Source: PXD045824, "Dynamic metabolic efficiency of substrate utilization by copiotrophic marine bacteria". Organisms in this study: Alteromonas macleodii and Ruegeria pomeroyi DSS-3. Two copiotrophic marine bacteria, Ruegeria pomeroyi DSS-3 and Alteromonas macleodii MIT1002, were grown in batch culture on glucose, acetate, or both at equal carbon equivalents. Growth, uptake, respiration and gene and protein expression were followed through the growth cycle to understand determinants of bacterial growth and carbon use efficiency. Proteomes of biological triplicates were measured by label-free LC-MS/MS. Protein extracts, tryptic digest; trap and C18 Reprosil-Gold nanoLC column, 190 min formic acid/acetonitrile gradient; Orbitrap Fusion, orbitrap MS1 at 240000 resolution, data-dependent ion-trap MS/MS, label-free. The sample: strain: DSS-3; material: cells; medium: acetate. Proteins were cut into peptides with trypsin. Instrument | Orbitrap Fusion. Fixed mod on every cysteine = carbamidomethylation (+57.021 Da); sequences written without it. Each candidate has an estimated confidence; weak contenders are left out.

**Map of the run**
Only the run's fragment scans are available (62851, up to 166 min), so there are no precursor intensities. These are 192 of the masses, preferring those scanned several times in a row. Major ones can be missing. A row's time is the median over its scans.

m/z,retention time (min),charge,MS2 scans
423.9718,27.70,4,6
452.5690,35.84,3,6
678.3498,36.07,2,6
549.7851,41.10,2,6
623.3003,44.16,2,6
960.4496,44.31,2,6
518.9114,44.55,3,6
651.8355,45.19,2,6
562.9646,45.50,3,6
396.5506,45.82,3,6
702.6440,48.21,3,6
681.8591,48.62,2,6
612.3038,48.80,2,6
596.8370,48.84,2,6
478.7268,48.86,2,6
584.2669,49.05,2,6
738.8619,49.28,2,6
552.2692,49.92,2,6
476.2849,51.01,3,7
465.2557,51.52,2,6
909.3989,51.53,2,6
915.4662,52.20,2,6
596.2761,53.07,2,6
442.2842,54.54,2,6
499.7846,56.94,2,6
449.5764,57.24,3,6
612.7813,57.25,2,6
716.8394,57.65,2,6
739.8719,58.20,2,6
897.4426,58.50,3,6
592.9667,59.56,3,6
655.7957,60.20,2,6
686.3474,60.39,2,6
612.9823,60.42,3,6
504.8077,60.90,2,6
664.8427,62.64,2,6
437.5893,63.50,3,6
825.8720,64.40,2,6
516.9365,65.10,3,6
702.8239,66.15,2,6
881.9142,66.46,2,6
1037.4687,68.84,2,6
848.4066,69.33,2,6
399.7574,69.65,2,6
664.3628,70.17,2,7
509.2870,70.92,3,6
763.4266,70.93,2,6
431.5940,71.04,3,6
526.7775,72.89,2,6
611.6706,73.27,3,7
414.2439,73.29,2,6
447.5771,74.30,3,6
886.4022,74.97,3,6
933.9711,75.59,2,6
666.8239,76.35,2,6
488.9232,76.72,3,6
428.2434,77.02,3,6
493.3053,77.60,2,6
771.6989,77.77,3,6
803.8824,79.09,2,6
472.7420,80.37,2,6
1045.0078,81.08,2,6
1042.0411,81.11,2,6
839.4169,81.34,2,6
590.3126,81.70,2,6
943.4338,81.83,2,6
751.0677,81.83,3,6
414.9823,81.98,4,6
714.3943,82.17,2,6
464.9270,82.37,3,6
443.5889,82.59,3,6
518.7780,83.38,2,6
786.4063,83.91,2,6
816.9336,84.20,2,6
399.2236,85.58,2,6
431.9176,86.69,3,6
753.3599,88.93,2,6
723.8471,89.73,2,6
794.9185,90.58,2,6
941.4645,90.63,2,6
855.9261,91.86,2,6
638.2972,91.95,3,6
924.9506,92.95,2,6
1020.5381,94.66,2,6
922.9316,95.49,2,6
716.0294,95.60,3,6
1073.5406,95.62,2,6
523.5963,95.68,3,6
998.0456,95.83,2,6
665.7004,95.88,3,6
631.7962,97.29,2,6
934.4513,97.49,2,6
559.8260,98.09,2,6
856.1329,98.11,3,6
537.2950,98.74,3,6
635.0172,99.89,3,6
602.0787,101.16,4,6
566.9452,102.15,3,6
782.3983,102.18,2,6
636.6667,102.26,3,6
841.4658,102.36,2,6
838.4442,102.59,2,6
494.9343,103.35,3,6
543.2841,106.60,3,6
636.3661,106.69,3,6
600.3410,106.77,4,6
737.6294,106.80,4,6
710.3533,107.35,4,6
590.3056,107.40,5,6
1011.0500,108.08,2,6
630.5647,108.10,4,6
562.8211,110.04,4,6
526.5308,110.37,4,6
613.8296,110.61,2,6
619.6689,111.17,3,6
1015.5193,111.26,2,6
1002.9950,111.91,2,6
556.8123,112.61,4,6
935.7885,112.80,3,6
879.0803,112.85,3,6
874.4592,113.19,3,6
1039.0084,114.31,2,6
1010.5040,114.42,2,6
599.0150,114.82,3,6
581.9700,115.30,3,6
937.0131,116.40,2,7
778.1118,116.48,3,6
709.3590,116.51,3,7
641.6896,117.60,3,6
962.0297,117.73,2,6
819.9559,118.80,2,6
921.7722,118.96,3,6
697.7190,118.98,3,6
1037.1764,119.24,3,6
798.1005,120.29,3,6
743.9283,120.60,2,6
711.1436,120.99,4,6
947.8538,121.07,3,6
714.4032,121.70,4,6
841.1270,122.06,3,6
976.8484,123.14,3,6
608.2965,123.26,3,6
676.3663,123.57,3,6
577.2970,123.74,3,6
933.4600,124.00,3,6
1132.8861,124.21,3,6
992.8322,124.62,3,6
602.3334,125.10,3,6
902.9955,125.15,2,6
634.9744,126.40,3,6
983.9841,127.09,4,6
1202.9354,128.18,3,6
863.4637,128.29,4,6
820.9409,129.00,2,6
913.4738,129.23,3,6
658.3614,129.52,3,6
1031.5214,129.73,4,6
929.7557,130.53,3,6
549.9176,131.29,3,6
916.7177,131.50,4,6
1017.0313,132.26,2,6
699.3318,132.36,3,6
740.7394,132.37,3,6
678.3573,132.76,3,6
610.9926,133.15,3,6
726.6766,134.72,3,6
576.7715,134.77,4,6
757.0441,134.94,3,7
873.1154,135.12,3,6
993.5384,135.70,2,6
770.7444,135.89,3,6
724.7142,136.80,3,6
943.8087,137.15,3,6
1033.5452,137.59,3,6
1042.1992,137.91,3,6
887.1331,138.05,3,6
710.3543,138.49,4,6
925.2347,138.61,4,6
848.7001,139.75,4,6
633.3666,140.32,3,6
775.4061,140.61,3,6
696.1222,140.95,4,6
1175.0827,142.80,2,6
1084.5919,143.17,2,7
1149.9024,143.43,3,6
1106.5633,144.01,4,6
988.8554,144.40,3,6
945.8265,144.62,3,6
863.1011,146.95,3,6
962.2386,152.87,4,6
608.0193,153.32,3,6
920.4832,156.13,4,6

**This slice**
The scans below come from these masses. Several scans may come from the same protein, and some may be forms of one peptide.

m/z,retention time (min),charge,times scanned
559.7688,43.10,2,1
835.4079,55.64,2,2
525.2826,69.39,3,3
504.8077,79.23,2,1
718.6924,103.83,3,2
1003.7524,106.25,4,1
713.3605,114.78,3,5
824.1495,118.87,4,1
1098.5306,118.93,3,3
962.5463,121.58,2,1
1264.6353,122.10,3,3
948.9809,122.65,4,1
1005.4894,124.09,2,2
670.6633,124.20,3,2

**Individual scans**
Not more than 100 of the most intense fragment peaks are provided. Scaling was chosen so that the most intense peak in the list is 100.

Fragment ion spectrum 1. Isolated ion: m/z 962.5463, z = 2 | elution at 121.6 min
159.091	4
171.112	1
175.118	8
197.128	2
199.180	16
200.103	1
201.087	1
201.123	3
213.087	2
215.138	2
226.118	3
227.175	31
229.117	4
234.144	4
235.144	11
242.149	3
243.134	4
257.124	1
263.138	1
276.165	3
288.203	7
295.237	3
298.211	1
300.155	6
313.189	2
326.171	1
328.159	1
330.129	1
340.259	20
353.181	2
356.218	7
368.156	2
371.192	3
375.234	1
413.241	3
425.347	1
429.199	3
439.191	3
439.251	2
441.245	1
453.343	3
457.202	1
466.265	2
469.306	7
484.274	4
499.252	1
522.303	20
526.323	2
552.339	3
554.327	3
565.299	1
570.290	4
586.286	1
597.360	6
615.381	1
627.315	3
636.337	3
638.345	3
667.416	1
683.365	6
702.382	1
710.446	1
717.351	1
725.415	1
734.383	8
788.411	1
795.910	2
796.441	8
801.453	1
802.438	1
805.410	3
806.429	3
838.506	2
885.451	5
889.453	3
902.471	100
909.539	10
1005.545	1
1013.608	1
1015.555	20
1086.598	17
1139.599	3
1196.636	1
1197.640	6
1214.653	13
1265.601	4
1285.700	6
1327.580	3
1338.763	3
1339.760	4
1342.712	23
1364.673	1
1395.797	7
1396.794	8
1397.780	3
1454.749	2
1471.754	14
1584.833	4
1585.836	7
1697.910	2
Ranked matches:
#1 LILLEGAQAIPAPDFVTR (prob. 0.99)
Protein: CobG (SPO2864, Q5LPI4)
Fragment assignments:
ion	m/z
y1	175.12
a2	199.18
internal-AQ	200.10
internal-VT	201.12
internal-PD	213.09
internal-LE-CO	215.14
b2	227.18
internal-LE	243.13
internal-GAQ	257.12
y2	276.17
internal-LEG	300.16
internal-QAI	313.19
internal-GAQA	328.16
b3	340.26
internal-LLE	356.22
internal-LEGA	371.19
y3	375.23
internal-LLEG	413.24
a4	425.35
b4	453.34
y4	522.30
internal-PAPDFV	627.32
b7	710.45
y6-NH3	717.35
y6	734.38
b8	838.51
y8-NH3	885.45
y8	902.47
b9	909.54
y9	1015.56
y10	1086.60
y11-H2O	1196.64
y11	1214.65
y12	1285.70
y13	1342.71
y14	1471.75
y15	1584.83
y15 13C	1585.84
y16	1697.91

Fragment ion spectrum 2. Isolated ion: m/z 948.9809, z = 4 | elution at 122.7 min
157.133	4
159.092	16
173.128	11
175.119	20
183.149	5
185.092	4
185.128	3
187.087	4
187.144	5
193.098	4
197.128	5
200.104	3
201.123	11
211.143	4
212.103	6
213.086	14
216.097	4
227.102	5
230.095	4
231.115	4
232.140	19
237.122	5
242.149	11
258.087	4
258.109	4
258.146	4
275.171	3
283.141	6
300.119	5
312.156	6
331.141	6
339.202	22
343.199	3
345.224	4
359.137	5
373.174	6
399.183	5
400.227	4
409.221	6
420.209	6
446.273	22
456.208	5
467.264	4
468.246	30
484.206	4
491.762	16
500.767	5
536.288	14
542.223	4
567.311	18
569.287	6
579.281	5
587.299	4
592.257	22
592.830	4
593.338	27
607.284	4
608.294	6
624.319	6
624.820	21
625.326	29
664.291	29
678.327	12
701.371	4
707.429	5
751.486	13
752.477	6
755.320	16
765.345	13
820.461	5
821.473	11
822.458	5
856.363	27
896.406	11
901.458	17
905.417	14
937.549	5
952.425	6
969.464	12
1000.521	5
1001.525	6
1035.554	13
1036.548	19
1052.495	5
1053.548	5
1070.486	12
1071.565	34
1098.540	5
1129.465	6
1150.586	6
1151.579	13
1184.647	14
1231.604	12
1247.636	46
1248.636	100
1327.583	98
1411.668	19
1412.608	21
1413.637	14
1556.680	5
Ranked matches:
#1 SLGLKGDETVAISGLDTIQPLQEVPCTITYGDGSEK with an M+1 precursor (prob. 0.85)
Protein: Aconitate hydratase (acnA, Q5LR20)
Fragment assignments:
ion	m/z
a2	173.13
b2	201.12
b3	258.15
internal-IQP	339.20
internal-TIQ	343.20
internal-PCT	359.14
internal-SGLD	373.17
y4	420.21
internal-QPLQ	467.26
internal-PLQE	468.25
b10-H2O++	491.76
b10++	500.77
b11++	536.29
internal-PLQEV	567.31
y6	592.26
b12++	592.83
y12++	664.29
y7	755.32
y8	856.36
b9	901.46
y9-NH3	952.43
y9	969.46
b10	1000.52
b10 13C	1001.53
y10-H2O	1052.50
b11-H2O	1053.55
y10	1070.49
b11	1071.57
b12	1184.65
y12	1327.58

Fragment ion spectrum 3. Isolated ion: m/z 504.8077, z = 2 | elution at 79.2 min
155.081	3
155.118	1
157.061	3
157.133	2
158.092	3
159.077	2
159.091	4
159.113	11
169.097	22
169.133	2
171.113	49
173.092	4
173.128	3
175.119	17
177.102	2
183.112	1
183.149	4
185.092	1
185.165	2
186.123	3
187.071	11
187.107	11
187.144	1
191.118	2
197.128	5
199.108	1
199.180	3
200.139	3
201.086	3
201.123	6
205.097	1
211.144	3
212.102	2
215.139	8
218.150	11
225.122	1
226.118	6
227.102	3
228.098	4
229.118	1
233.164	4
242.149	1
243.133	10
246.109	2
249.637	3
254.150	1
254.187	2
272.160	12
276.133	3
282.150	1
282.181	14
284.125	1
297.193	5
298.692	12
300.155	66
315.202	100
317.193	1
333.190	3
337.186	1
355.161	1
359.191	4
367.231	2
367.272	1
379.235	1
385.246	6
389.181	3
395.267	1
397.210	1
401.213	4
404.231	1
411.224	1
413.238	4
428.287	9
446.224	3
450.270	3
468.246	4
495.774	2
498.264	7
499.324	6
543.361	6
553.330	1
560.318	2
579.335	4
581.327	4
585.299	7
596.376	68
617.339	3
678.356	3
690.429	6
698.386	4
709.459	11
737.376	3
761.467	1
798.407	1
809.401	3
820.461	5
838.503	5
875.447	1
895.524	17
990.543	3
Ranked matches:
#1 LGELPALPAK (prob. 0.99)
Protein: CobG (SPO2864, Q5LPI4)
Fragment assignments:
ion	m/z
internal-GE-CO	159.08
internal-PA	169.10
b2	171.11
internal-LP-CO	183.15
internal-GE	187.07
y2-H2O	200.14
y2-NH3	201.12
internal-LP	211.14
internal-EL-CO	215.14
y2	218.15
internal-EL-H2O	225.12
internal-EL	243.13
a3	272.16
internal-LPA	282.18
y3-H2O	297.19
y6++	298.69
b3	300.16
y3	315.20
internal-PALP	379.24
a4	385.25
internal-LPAL	395.27
internal-GELP	397.21
internal-ELPA	411.22
b4	413.24
y4	428.29
internal-PALPA	450.27
y5	499.32
a6	553.33
b6	581.33
y6	596.38
y7	709.46
y8	838.50
y9	895.52

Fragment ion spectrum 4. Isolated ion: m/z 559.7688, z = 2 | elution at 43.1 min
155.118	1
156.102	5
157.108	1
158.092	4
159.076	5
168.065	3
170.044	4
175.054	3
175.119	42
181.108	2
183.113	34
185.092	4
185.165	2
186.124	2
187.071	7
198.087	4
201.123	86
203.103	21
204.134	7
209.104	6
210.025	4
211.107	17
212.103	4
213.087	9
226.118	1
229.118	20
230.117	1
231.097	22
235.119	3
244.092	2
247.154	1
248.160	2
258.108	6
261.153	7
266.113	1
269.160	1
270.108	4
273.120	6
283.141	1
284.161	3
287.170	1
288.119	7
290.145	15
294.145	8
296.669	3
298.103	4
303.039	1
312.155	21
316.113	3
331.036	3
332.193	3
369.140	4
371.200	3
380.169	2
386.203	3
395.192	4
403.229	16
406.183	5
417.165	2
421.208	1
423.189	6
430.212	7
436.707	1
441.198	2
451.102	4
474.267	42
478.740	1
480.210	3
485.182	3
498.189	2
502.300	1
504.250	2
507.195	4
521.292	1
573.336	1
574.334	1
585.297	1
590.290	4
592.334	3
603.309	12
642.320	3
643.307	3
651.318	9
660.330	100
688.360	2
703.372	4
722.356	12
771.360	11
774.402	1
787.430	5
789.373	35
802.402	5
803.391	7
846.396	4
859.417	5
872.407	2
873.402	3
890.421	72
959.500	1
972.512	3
Ranked matches:
#1 EVTEGEAIDR (prob. 0.99)
Protein: CobG (SPO2864, Q5LPI4)
Fragment assignments:
ion	m/z
y1-H2O	157.11
y1-NH3	158.09
y1	175.12
internal-EG	187.07
a2	201.12
internal-TE-CO	203.10
b2-H2O	211.11
internal-TE-H2O	213.09
b2	229.12
internal-TE	231.10
internal-GEA	258.11
internal-TEG-H2O	270.11
y2-NH3	273.12
internal-TEG	288.12
y2	290.15
internal-EGE-H2O	298.10
b3-H2O	312.16
internal-EGE	316.11
y3-NH3	386.20
y7++	395.19
y3	403.23
y8-H2O++	436.71
b4-H2O	441.20
y4	474.27
y5-H2O	585.30
y5	603.31
y6-H2O	642.32
y6-NH3	643.31
y6	660.33
y7-H2O	771.36
y7	789.37
y8-H2O	872.41
y8	890.42
Likely co-fragmented peptide: GTGVDDAGLANK, charge 2, m/z 559.28; its peaks: b2 159.08, y3 332.19, y5 502.30, y6 573.34, y7 688.36, y8 803.39

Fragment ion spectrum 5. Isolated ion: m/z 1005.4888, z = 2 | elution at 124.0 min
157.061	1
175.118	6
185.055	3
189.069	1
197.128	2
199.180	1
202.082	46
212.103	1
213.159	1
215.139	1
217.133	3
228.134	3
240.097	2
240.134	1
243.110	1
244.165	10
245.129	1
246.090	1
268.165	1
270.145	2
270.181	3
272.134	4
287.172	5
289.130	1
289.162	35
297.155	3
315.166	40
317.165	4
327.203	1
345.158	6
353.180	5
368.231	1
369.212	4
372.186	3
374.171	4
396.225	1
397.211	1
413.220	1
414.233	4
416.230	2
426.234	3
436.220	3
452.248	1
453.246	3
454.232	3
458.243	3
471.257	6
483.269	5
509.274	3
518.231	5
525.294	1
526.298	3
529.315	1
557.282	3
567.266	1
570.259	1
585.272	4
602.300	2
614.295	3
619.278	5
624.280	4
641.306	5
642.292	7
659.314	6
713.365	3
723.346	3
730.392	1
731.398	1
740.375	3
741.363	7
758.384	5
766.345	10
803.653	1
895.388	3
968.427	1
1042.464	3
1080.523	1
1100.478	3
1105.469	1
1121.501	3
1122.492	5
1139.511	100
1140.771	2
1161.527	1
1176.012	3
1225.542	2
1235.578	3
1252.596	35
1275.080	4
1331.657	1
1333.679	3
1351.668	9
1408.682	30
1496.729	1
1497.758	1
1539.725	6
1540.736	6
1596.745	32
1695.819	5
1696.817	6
Ranked matches:
#1 SNLVGMGVIPFEFTGGDNR (prob. 0.99)
Protein: Aconitate hydratase (acnA, Q5LR20)
Fragment assignments:
ion	m/z
y1	175.12
b2-NH3	185.06
internal-GM	189.07
b2	202.08
internal-LV	213.16
internal-PF-CO	217.13
internal-NL	228.13
internal-PF	245.13
internal-GMG	246.09
internal-LVG	270.18
y2-NH3	272.13
a3	287.17
y2	289.16
b3-H2O	297.16
b3	315.17
internal-NLV	327.20
internal-VGMG	345.16
internal-PFE	374.17
b4-H2O	396.23
b4-NH3	397.21
b4	414.23
b5-H2O	453.25
b5-NH3	454.23
b5	471.26
y5	518.23
y10++	570.26
b6-NH3	585.27
b6	602.30
y6	619.28
b7-H2O	641.31
b7-NH3	642.29
b7	659.31
a8	730.39
b8-H2O	740.38
b8-NH3	741.36
b8	758.38
y7	766.35
y8	895.39
y9	1042.46
y10-H2O	1121.50
y10-NH3	1122.49
y10	1139.51
y11-NH3	1235.58
y11	1252.60
y12	1351.67
y13	1408.68
y14	1539.73
y14 13C	1540.74
y15	1596.75
y16	1695.82
y16 13C	1696.82

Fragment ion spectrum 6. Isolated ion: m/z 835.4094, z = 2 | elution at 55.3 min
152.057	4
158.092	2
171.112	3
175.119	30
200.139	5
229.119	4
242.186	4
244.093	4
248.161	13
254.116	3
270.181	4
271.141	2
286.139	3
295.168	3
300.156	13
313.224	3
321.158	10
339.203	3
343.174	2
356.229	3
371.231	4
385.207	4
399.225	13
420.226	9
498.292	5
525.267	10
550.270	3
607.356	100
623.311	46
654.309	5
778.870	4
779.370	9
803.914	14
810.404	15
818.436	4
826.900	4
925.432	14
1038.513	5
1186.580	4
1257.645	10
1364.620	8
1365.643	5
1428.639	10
Ranked matches:
#1 IKNEM[Oxidation]LDGVEGGYTK (prob. 0.99)
Protein: Aconitate hydratase (acnA, Q5LR20)
Fragment assignments:
ion	m/z
b2	242.19
internal-EGG	244.09
y2	248.16
internal-LDG	286.14
b3-NH3	339.20
b3	356.23
internal-LDGV	385.21
y5	525.27
y6	654.31
y14++	778.87
y8	810.40
parent-NH3++	826.90
y9	925.43
y10	1038.51
y13	1428.64

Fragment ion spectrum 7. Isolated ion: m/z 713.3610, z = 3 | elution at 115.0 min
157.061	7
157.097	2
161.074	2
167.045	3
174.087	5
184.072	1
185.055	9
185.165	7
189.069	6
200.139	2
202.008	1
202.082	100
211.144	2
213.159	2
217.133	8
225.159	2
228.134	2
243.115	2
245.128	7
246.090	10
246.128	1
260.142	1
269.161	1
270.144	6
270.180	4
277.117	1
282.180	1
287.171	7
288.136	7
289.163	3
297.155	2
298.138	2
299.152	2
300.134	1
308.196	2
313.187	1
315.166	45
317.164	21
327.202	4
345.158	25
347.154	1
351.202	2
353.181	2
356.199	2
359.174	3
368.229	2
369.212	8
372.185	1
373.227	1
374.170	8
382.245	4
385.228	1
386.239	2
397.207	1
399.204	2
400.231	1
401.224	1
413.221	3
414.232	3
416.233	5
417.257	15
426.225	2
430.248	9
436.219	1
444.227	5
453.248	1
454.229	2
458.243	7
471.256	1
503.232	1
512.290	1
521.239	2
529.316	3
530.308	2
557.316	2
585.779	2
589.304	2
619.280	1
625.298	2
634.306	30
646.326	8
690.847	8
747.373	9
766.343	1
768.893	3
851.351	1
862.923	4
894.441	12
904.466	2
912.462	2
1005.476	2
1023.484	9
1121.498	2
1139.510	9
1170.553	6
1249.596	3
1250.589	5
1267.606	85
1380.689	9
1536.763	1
Compared with scan 5, the neutral mass is about 128.10 Da heavier. Recurring here: that scan's b2, b3, b4 and b5. Moved by the same mass: that scan's y2 to 417.26 (y3 here), y5 to 646.33 (y6 here), y6 to 747.37 (y7 here), y7 to 894.44 (y8 here), y8 to 1023.48 (y9 here).
Ranked matches:
#1 SNLVGMGVIPFEFTGGDNRK (prob. 0.99)
Protein: Aconitate hydratase (acnA, Q5LR20)
Fragment assignments:
ion	m/z
internal-VG	157.10
internal-GM-CO	161.07
a2	174.09
b2-H2O	184.07
b2-NH3	185.06
internal-LV-CO	185.17
internal-GM	189.07
internal-NL-CO	200.14
b2	202.08
internal-IP	211.14
internal-LV	213.16
internal-PF-CO	217.13
internal-NL	228.13
internal-PF	245.13
internal-GMG	246.09
internal-LVG	270.18
internal-FE	277.12
a3	287.17
internal-VGM	288.14
b3-H2O	297.16
b3-NH3	298.14
b3	315.17
internal-NLV	327.20
internal-VGMG	345.16
internal-PFE	374.17
a4	386.24
b4-NH3	397.21
y3-NH3	400.23
internal-LVGM	401.22
b4	414.23
y3	417.26
b5-H2O	453.25
b5-NH3	454.23
b5	471.26
internal-PFEF	521.24
y10++	585.78
y5	589.30
y11-H2O++	625.30
y11++	634.31
y6	646.33
y12++	690.85
y7	747.37
y14++	768.89
y16++	862.92
y8	894.44
y17++	912.46
y9-H2O	1005.48
y9	1023.48
y10	1170.55
y11-H2O	1249.60
y11-NH3	1250.59
y11	1267.61
y12	1380.69

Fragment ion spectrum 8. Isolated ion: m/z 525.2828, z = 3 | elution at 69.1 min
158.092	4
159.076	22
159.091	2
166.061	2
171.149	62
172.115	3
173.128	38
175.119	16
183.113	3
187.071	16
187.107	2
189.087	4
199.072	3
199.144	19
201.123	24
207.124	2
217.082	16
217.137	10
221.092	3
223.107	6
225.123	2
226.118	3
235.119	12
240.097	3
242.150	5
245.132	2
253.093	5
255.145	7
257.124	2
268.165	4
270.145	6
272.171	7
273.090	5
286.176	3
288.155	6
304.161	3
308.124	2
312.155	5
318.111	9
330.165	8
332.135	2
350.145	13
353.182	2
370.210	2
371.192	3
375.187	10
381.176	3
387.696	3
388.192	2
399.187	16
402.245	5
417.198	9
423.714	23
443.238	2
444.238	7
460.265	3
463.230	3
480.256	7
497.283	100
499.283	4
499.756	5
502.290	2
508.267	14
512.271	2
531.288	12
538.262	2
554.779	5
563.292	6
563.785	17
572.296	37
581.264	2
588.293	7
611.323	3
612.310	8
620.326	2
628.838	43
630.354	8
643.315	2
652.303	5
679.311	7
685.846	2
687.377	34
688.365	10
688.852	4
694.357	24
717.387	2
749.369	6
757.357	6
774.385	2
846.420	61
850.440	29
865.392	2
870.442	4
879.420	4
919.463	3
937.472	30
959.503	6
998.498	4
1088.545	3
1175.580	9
Ranked matches:
#1 VVSISELPHDPQPR (prob. 0.90)
Protein: Outer membrane protein, 28Kda (omp28, Q5LTI5)
Fragment assignments:
ion	m/z
y1-NH3	158.09
a2	171.15
y1	175.12
b2	199.14
y2-NH3	255.15
b3-H2O	268.17
internal-SIS-H2O	270.15
y2	272.17
b3	286.18
internal-SIS	288.16
internal-ISE-H2O	312.16
internal-ISE	330.17
internal-PHD	350.15
y6++	375.19
internal-SISE	417.20
y7++	423.71
internal-LPHD	463.23
y8++	480.26
y4	497.28
y10++	588.29
y5	612.31
y6	749.37
y7	846.42
y8	959.50
y9	1088.55
y10	1175.58

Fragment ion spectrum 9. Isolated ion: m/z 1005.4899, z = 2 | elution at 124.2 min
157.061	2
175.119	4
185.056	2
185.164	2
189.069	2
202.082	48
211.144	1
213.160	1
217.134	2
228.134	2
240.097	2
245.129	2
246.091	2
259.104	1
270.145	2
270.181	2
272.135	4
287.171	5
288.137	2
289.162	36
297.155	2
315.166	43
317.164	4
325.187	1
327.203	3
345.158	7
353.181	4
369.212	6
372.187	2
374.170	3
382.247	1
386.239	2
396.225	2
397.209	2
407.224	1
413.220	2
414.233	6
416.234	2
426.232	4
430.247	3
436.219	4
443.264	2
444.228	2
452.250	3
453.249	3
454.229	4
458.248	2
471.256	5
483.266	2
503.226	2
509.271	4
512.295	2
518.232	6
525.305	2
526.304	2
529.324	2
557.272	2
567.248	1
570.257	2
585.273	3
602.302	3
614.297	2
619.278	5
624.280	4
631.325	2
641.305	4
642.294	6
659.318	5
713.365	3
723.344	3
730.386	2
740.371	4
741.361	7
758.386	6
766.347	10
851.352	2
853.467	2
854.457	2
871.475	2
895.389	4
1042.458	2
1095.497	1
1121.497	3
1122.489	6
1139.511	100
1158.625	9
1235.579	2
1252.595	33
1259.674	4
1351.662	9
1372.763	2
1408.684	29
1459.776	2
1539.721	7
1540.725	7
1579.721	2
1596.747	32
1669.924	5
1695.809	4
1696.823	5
The same precursor as scan 5 and at about the same time. Recurring here: scan 5's y10, y10++, y11, y12, y13, y14, y15 and y16.
Ranked matches:
#1 SNLVGMGVIPFEFTGGDNR (prob. 0.99)
Protein: Aconitate hydratase (acnA, Q5LR20)
Fragment assignments:
ion	m/z
y1	175.12
b2-NH3	185.06
internal-LV-CO	185.16
internal-GM	189.07
b2	202.08
internal-IP	211.14
internal-LV	213.16
internal-PF-CO	217.13
internal-NL	228.13
internal-PF	245.13
internal-GMG	246.09
internal-LVG	270.18
y2-NH3	272.14
a3	287.17
internal-VGM	288.14
y2	289.16
b3-H2O	297.16
b3	315.17
internal-NLV	327.20
internal-VGMG	345.16
internal-PFE	374.17
a4	386.24
b4-H2O	396.23
b4-NH3	397.21
b4	414.23
a5	443.26
b5-H2O	453.25
b5-NH3	454.23
b5	471.26
y5	518.23
y10++	570.26
b6-NH3	585.27
y6	619.28
a7	631.33
b7-H2O	641.31
b7-NH3	642.29
b7	659.32
a8	730.39
b8-H2O	740.37
b8-NH3	741.36
b8	758.39
y7	766.35
b9-H2O	853.47
b9	871.48
y8	895.39
y9	1042.46
y10-H2O	1121.50
y10-NH3	1122.49
y10	1139.51
y11-NH3	1235.58
y11	1252.60
y12	1351.66
y13	1408.68
y14	1539.72
y14 13C	1540.73
y15-NH3	1579.72
y15	1596.75
y16	1695.81
y16 13C	1696.82

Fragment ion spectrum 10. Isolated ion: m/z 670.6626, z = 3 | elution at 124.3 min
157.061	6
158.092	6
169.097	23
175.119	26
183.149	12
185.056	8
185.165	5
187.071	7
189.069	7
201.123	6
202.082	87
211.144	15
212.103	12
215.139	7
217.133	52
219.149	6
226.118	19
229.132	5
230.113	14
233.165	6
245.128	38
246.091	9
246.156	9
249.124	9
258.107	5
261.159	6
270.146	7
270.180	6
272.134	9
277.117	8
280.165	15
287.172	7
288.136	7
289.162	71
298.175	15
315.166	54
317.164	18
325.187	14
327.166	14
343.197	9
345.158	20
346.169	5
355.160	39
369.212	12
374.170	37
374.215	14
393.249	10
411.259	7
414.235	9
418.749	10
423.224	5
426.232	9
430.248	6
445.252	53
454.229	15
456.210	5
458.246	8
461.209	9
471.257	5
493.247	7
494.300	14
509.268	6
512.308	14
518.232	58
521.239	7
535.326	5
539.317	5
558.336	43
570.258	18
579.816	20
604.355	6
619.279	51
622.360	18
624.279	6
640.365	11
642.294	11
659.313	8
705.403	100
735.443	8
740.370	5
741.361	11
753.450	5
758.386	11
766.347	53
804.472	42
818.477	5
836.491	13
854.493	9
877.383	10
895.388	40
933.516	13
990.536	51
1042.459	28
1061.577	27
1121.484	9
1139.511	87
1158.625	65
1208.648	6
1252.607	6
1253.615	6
Same neutral mass as scan 9, in a different charge state and at about the same time. Shared peaks include scan 9's y2, y5, y6, y7, y8, y9, y10 and y10++.
Ranked matches:
#1 SNLVGMGVIPFEFTGGDNR (prob. 0.99)
Protein: Aconitate hydratase (acnA, Q5LR20)
Fragment assignments:
ion	m/z
y1-NH3	158.09
y1	175.12
b2-NH3	185.06
b2	202.08
internal-GMG	246.09
internal-LVG	270.18
y2-NH3	272.13
a3	287.17
internal-VGM	288.14
y2	289.16
b3	315.17
internal-VGMG	345.16
internal-PFE	374.17
b4	414.24
b5-NH3	454.23
y4	461.21
b5	471.26
y5	518.23
internal-PFEF	521.24
y10++	570.26
y6	619.28
b7-NH3	642.29
b7	659.31
b8-H2O	740.37
b8-NH3	741.36
b8	758.39
y7	766.35
y8-H2O	877.38
y8	895.39
y9	1042.46
y10	1139.51
Likely co-fragmented peptide: QTLPLSLTPAGEVFLAQAR, charge 3, m/z 671.38; its peaks: b2 230.11, y2 246.16, b3 343.20, y3 374.22, y4 445.25, y5 558.34, b6 640.37, y6 705.40, b7 753.45, y7 804.47, b8 854.49, y8 933.52, y9 990.54, y10 1061.58, y11 1158.63, b12 1208.65

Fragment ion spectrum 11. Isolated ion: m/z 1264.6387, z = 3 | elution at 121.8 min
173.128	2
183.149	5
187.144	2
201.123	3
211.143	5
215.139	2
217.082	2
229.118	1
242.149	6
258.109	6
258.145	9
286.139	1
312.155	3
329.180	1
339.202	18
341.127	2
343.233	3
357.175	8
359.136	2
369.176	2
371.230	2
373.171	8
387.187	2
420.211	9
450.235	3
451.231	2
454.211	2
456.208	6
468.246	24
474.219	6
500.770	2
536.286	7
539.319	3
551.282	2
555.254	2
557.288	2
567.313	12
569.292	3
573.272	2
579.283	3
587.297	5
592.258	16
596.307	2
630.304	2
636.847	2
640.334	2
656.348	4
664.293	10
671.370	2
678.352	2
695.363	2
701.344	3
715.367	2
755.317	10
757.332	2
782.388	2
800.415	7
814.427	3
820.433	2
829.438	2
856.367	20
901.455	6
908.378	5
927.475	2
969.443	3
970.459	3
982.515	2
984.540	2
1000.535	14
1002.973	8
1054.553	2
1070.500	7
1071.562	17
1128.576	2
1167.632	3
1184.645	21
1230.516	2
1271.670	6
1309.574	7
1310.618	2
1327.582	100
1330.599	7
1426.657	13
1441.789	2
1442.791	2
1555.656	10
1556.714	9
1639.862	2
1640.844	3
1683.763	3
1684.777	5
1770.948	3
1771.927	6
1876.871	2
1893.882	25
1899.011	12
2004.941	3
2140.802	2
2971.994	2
Ranked matches:
#1 SLGLKGDETVAISGLDTIQPLQEVPCTITYGDGSEK (prob. 0.99)
Protein: Aconitate hydratase (acnA, Q5LR20)
Fragment assignments:
ion	m/z
a2	173.13
internal-PL-CO	183.15
internal-TI-CO	187.14
b2	201.12
internal-PL	211.14
internal-TI	215.14
internal-DT	217.08
internal-LD	229.12
internal-IQ	242.15
internal-QE	258.11
b3	258.15
internal-GLD	286.14
internal-AISG	329.18
internal-IQP	339.20
internal-PCT-H2O	341.13
a4	343.23
internal-QEV	357.18
internal-PCT	359.14
b4	371.23
internal-SGLD	373.17
internal-GLDT	387.19
y4	420.21
b9++	451.23
internal-PLQE	468.25
b10++	500.77
b11++	536.29
b6-NH3	539.32
internal-PLQEV	567.31
internal-PCTIT	573.27
y6	592.26
b14-NH3++	656.35
y12++	664.29
b7	671.37
y7	755.32
b8	800.42
b17-H2O++	820.43
b17++	829.44
y8	856.37
b9	901.46
y9	969.44
b10-H2O	982.52
b10	1000.54
y18-NH3++	1002.97
b11-NH3	1054.55
y10	1070.50
b11	1071.56
b12-NH3	1167.63
b12	1184.65
y11	1230.52
b13	1271.67
y12-H2O	1309.57
y12	1327.58
y13	1426.66
b15	1441.79
b15 13C	1442.79
b17-H2O	1639.86
b17-NH3	1640.84
y15	1683.76
y15 13C	1684.78
b18	1770.95
y17-NH3	1876.87
y17	1893.88
b19	1899.01
y18-NH3	2004.94

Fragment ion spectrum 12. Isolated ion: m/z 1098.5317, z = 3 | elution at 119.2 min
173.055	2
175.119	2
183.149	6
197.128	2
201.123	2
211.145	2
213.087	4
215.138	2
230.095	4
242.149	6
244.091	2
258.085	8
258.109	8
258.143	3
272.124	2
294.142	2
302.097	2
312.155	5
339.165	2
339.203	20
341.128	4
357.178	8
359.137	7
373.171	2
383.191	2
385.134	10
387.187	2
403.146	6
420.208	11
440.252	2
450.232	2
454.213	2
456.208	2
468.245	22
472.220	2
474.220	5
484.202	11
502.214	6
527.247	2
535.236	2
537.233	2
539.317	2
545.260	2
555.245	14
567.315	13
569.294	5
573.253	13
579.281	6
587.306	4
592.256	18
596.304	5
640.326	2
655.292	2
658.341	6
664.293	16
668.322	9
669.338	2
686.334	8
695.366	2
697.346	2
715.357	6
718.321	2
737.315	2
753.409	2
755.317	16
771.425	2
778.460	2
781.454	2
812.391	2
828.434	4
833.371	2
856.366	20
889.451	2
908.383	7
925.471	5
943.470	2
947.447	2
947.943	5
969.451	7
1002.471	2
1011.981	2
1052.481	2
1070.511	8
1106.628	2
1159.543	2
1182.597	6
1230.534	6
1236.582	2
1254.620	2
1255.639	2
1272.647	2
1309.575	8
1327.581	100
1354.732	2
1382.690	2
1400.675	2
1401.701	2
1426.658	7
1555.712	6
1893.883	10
Relative to scan 11, this peptide measures about 498.32 Da lighter. The peaks in common include scan 11's y8, y9, y10, y11, y12, y12++, y13 and y17. Moved by the same mass: that scan's b7 to 173.06 (b2 here), b8 to 302.10 (b3 here), b10 to 502.21 (b5 here), b11 to 573.25 (b6 here), b12 to 686.33 (b7 here).
Ranked matches:
#1 GDETVAISGLDTIQPLQEVPCTITYGDGSEK (prob. 0.99)
Protein: Aconitate hydratase (acnA, Q5LR20)
Fragment assignments:
ion	m/z
b2	173.06
internal-PL-CO	183.15
internal-VP	197.13
internal-TV	201.12
internal-PL	211.15
internal-TI	215.14
internal-IQ	242.15
internal-QE	258.11
y2-H2O	258.14
b3	302.10
internal-QEV-H2O	339.17
internal-IQP	339.20
internal-PCT-H2O	341.13
internal-QEV	357.18
internal-PCT	359.14
internal-SGLD	373.17
b4-H2O	385.13
internal-GLDT	387.19
b4	403.15
y4	420.21
internal-TIQP	440.25
internal-PLQE	468.25
internal-PCTI	472.22
a5	474.22
b5-H2O	484.20
b5	502.21
y10-NH3++	527.25
y5	535.24
b6-H2O	555.25
internal-PLQEV	567.32
b6	573.25
y6	592.26
y12-H2O++	655.29
a7	658.34
y12++	664.29
b7-H2O	668.32
b7	686.33
y7-H2O	737.32
y7	755.32
y15-H2O++	833.37
y8	856.37
b10-H2O	925.47
b10	943.47
y17++	947.45
y17++ 13C	947.94
y9	969.45
y18-H2O++	1002.47
y10-H2O	1052.48
y10	1070.51
b12	1159.54
y11	1230.53
b13-H2O	1254.62
b13	1272.65
y12-H2O	1309.58
y12	1327.58
b14-H2O	1382.69
b14	1400.68
y13	1426.66
y14	1555.71
y17	1893.88

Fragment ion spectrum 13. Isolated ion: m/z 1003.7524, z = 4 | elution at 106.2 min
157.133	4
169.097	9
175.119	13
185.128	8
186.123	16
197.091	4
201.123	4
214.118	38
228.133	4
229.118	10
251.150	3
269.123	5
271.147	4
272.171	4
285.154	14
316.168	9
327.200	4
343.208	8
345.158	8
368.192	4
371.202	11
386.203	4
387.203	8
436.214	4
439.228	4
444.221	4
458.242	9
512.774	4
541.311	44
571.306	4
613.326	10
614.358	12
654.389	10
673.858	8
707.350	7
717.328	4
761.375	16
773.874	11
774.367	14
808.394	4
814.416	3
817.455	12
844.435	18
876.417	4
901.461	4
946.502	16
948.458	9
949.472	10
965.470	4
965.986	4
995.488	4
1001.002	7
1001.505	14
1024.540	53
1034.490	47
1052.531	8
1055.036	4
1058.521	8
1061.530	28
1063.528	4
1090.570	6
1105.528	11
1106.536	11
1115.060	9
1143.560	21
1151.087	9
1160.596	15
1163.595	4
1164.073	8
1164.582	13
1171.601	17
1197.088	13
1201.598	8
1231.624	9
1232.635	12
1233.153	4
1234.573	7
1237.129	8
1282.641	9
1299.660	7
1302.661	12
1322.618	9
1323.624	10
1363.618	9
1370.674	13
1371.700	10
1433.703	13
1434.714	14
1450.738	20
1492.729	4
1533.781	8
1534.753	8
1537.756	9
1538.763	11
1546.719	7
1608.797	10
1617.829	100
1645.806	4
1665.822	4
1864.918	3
Ranked matches: no reliable match

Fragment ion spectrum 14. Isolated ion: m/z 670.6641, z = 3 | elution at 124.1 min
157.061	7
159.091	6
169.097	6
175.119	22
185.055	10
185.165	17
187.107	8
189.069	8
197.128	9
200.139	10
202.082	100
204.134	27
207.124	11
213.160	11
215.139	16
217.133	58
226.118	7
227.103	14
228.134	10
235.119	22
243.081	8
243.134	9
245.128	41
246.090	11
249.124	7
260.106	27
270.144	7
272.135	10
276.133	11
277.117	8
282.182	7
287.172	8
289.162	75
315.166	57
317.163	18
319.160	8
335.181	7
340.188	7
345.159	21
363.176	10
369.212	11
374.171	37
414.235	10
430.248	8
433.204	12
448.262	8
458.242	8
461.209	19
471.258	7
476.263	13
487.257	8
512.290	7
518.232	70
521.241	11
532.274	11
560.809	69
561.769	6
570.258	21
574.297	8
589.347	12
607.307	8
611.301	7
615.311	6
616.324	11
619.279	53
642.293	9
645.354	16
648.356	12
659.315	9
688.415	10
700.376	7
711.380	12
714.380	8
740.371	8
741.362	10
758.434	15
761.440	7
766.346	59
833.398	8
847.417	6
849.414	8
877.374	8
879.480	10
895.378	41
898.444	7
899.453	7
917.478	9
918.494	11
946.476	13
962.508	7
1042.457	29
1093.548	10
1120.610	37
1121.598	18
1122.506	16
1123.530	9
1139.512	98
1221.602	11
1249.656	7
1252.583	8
The same precursor as scan 10 and at about the same time. Recurring here: that scan's y2, y4, y5, y6, y7, y9, y10 and y10++.
Ranked matches:
#1 SNLVGMGVIPFEFTGGDNR (prob. 0.99)
Protein: Aconitate hydratase (acnA, Q5LR20)
Fragment assignments:
ion	m/z
y1	175.12
b2-NH3	185.06
internal-LV-CO	185.17
internal-GM	189.07
internal-NL-CO	200.14
b2	202.08
internal-LV	213.16
internal-PF-CO	217.13
internal-NL	228.13
internal-PF	245.13
internal-GMG	246.09
internal-FT	249.12
y2-NH3	272.14
internal-FE	277.12
a3	287.17
y2	289.16
b3	315.17
internal-VGMG	345.16
internal-PFE	374.17
b4	414.24
y4	461.21
b5	471.26
internal-IPFE	487.26
y5	518.23
internal-PFEF	521.24
y10++	570.26
y6	619.28
b7-NH3	642.29
b7	659.32
b8-H2O	740.37
b8-NH3	741.36
y7	766.35
y8-H2O	877.37
y9	1042.46
y10	1139.51
y11	1252.58
Likely co-fragmented peptide: VCLPHPEIFQVLEPGAHLLVNDGK, charge 4, m/z 671.36; its peaks: y2 204.13, b2 260.11, y3 319.16, y4 433.20, y5 532.27, y6 645.35, b7 833.40, b8 946.48, b9 1093.55, y11 1120.61, b10 1221.60, y12 1249.66

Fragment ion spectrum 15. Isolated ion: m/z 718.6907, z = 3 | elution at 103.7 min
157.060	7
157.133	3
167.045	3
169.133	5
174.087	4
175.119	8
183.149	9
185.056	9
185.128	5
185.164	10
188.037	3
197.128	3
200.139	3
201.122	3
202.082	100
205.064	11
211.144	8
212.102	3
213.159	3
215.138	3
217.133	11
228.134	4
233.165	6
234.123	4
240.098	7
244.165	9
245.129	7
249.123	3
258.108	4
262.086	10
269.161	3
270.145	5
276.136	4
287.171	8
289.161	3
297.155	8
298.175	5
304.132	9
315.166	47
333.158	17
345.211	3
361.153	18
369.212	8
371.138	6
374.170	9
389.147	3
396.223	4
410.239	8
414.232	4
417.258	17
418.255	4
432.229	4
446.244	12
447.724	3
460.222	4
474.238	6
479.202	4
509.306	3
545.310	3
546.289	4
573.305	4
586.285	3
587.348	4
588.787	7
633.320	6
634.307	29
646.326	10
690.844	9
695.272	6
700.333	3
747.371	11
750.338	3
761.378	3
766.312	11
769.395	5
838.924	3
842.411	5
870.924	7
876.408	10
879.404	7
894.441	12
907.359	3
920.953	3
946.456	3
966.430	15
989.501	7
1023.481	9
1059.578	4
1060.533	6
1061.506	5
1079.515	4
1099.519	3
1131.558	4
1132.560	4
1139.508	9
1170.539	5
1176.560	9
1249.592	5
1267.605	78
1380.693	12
Compared with scan 7, the neutral mass is about 15.99 Da heavier. Recurring here: scan 7's y7, y8, y9, y10, y11, y11++, y12 and y12++. Moved by the same mass, divided by the ion's charge: scan 7's y16++ to 870.92.
Ranked matches:
#1 SNLVGM[Oxidation]GVIPFEFTGGDNRK (prob. 0.99)
Protein: Aconitate hydratase (acnA, Q5LR20)
Fragment assignments:
ion	m/z
a2	174.09
internal-IP-CO	183.15
b2-NH3	185.06
internal-LV-CO	185.16
internal-NL-CO	200.14
b2	202.08
internal-GM[Oxidation]	205.06
internal-IP	211.14
internal-LV	213.16
internal-PF-CO	217.13
internal-NL	228.13
internal-PF	245.13
internal-FT	249.12
internal-GM[Oxidation]G	262.09
a3	287.17
b3-H2O	297.16
internal-VGM[Oxidation]	304.13
b3	315.17
internal-VGM[Oxidation]G	361.15
internal-PFE	374.17
b4-H2O	396.22
b4	414.23
y3	417.26
y8++	447.72
y11++	634.31
y6	646.33
y12++	690.84
y7	747.37
y16-CH4SO++	838.92
y15++	842.41
y16++	870.92
y8	894.44
y9	1023.48
y10	1170.54
y11-H2O	1249.59
y11	1267.61
y12	1380.69

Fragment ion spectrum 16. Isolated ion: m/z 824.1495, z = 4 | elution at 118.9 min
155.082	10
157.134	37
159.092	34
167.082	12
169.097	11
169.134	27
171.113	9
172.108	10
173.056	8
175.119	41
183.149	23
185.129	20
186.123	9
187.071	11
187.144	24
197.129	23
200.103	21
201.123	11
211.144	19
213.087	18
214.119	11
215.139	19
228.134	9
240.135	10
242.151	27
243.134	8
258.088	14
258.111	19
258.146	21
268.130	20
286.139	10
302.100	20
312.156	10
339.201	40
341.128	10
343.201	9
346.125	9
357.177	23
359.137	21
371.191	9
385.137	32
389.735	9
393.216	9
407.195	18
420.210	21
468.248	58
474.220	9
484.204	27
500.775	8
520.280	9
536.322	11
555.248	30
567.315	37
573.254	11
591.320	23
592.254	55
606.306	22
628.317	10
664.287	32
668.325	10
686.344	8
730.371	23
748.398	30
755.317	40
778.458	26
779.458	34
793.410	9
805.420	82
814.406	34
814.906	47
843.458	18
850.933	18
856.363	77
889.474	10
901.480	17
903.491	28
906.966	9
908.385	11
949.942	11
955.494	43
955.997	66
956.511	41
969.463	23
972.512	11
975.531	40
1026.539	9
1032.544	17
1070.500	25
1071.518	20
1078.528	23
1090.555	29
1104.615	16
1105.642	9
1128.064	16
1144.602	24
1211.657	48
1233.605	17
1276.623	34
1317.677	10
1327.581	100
The same neutral mass as scan 12, in a different charge state and at about the same time. Shared peaks include scan 12's y4, y6, y7, y8, y9, y10, y12 and y12++.
Ranked matches:
#1 GDETVAISGLDTIQPLQEVPCTITYGDGSEK (prob. 0.90)
Protein: Aconitate hydratase (acnA, Q5LR20)
Fragment assignments:
ion	m/z
b2	173.06
y2-H2O	258.15
internal-GLD	286.14
b3	302.10
internal-IQP	339.20
internal-PCT-H2O	341.13
internal-TIQ	343.20
internal-DET	346.13
internal-QEV	357.18
internal-PCT	359.14
internal-LQE	371.19
b4-H2O	385.14
y4	420.21
internal-PLQE	468.25
b5-H2O	484.20
b6-H2O	555.25
internal-PLQEV	567.32
b6	573.25
y6	592.25
y12++	664.29
b7-H2O	668.33
b7	686.34
y7	755.32
y8	856.36
y9	969.46
y10	1070.50
y12	1327.58
Likely co-fragmented peptide: QAEGDLEQALALMEK, charge 2, m/z 823.41; its peaks: b2 200.10, y3 407.20, y4 520.28, y5 591.32, y9 1032.54, y12 1317.68

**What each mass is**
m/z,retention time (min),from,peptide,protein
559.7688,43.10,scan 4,EVTEGEAIDR,CobG (Q5LPI4)
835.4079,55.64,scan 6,IKNEM[Oxidation]LDGVEGGYTK,acnA
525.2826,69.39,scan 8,VVSISELPHDPQPR,omp28
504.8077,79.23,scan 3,LGELPALPAK,CobG (Q5LPI4)
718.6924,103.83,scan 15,SNLVGM[Oxidation]GVIPFEFTGGDNRK,acnA
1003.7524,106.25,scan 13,unknown,-
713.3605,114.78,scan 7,SNLVGMGVIPFEFTGGDNRK,acnA
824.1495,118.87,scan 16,GDETVAISGLDTIQPLQEVPCTITYGDGSEK,acnA
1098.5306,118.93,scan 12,GDETVAISGLDTIQPLQEVPCTITYGDGSEK,acnA
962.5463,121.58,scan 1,LILLEGAQAIPAPDFVTR,CobG (Q5LPI4)
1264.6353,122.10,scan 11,SLGLKGDETVAISGLDTIQPLQEVPCTITYGDGSEK,acnA
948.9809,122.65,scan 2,SLGLKGDETVAISGLDTIQPLQEVPCTITYGDGSEK with an M+1 precursor,acnA
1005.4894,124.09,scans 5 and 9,SNLVGMGVIPFEFTGGDNR,acnA
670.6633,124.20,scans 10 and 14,SNLVGMGVIPFEFTGGDNR,acnA

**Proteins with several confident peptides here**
- Scans 1, 3 and 4: 3 peptides of CobG (SPO2864, Q5LPI4). These scans cover residues 120-129, 170-179 and 265-282 of its 375 residues.
- Scans 2, 5, 6, 7, 9, 10, 11, 12, 14, 15 and 16: 5 peptides of Aconitate hydratase (acnA, Q5LR20). These scans cover residues 730-744 and 807-862 of its 896 residues.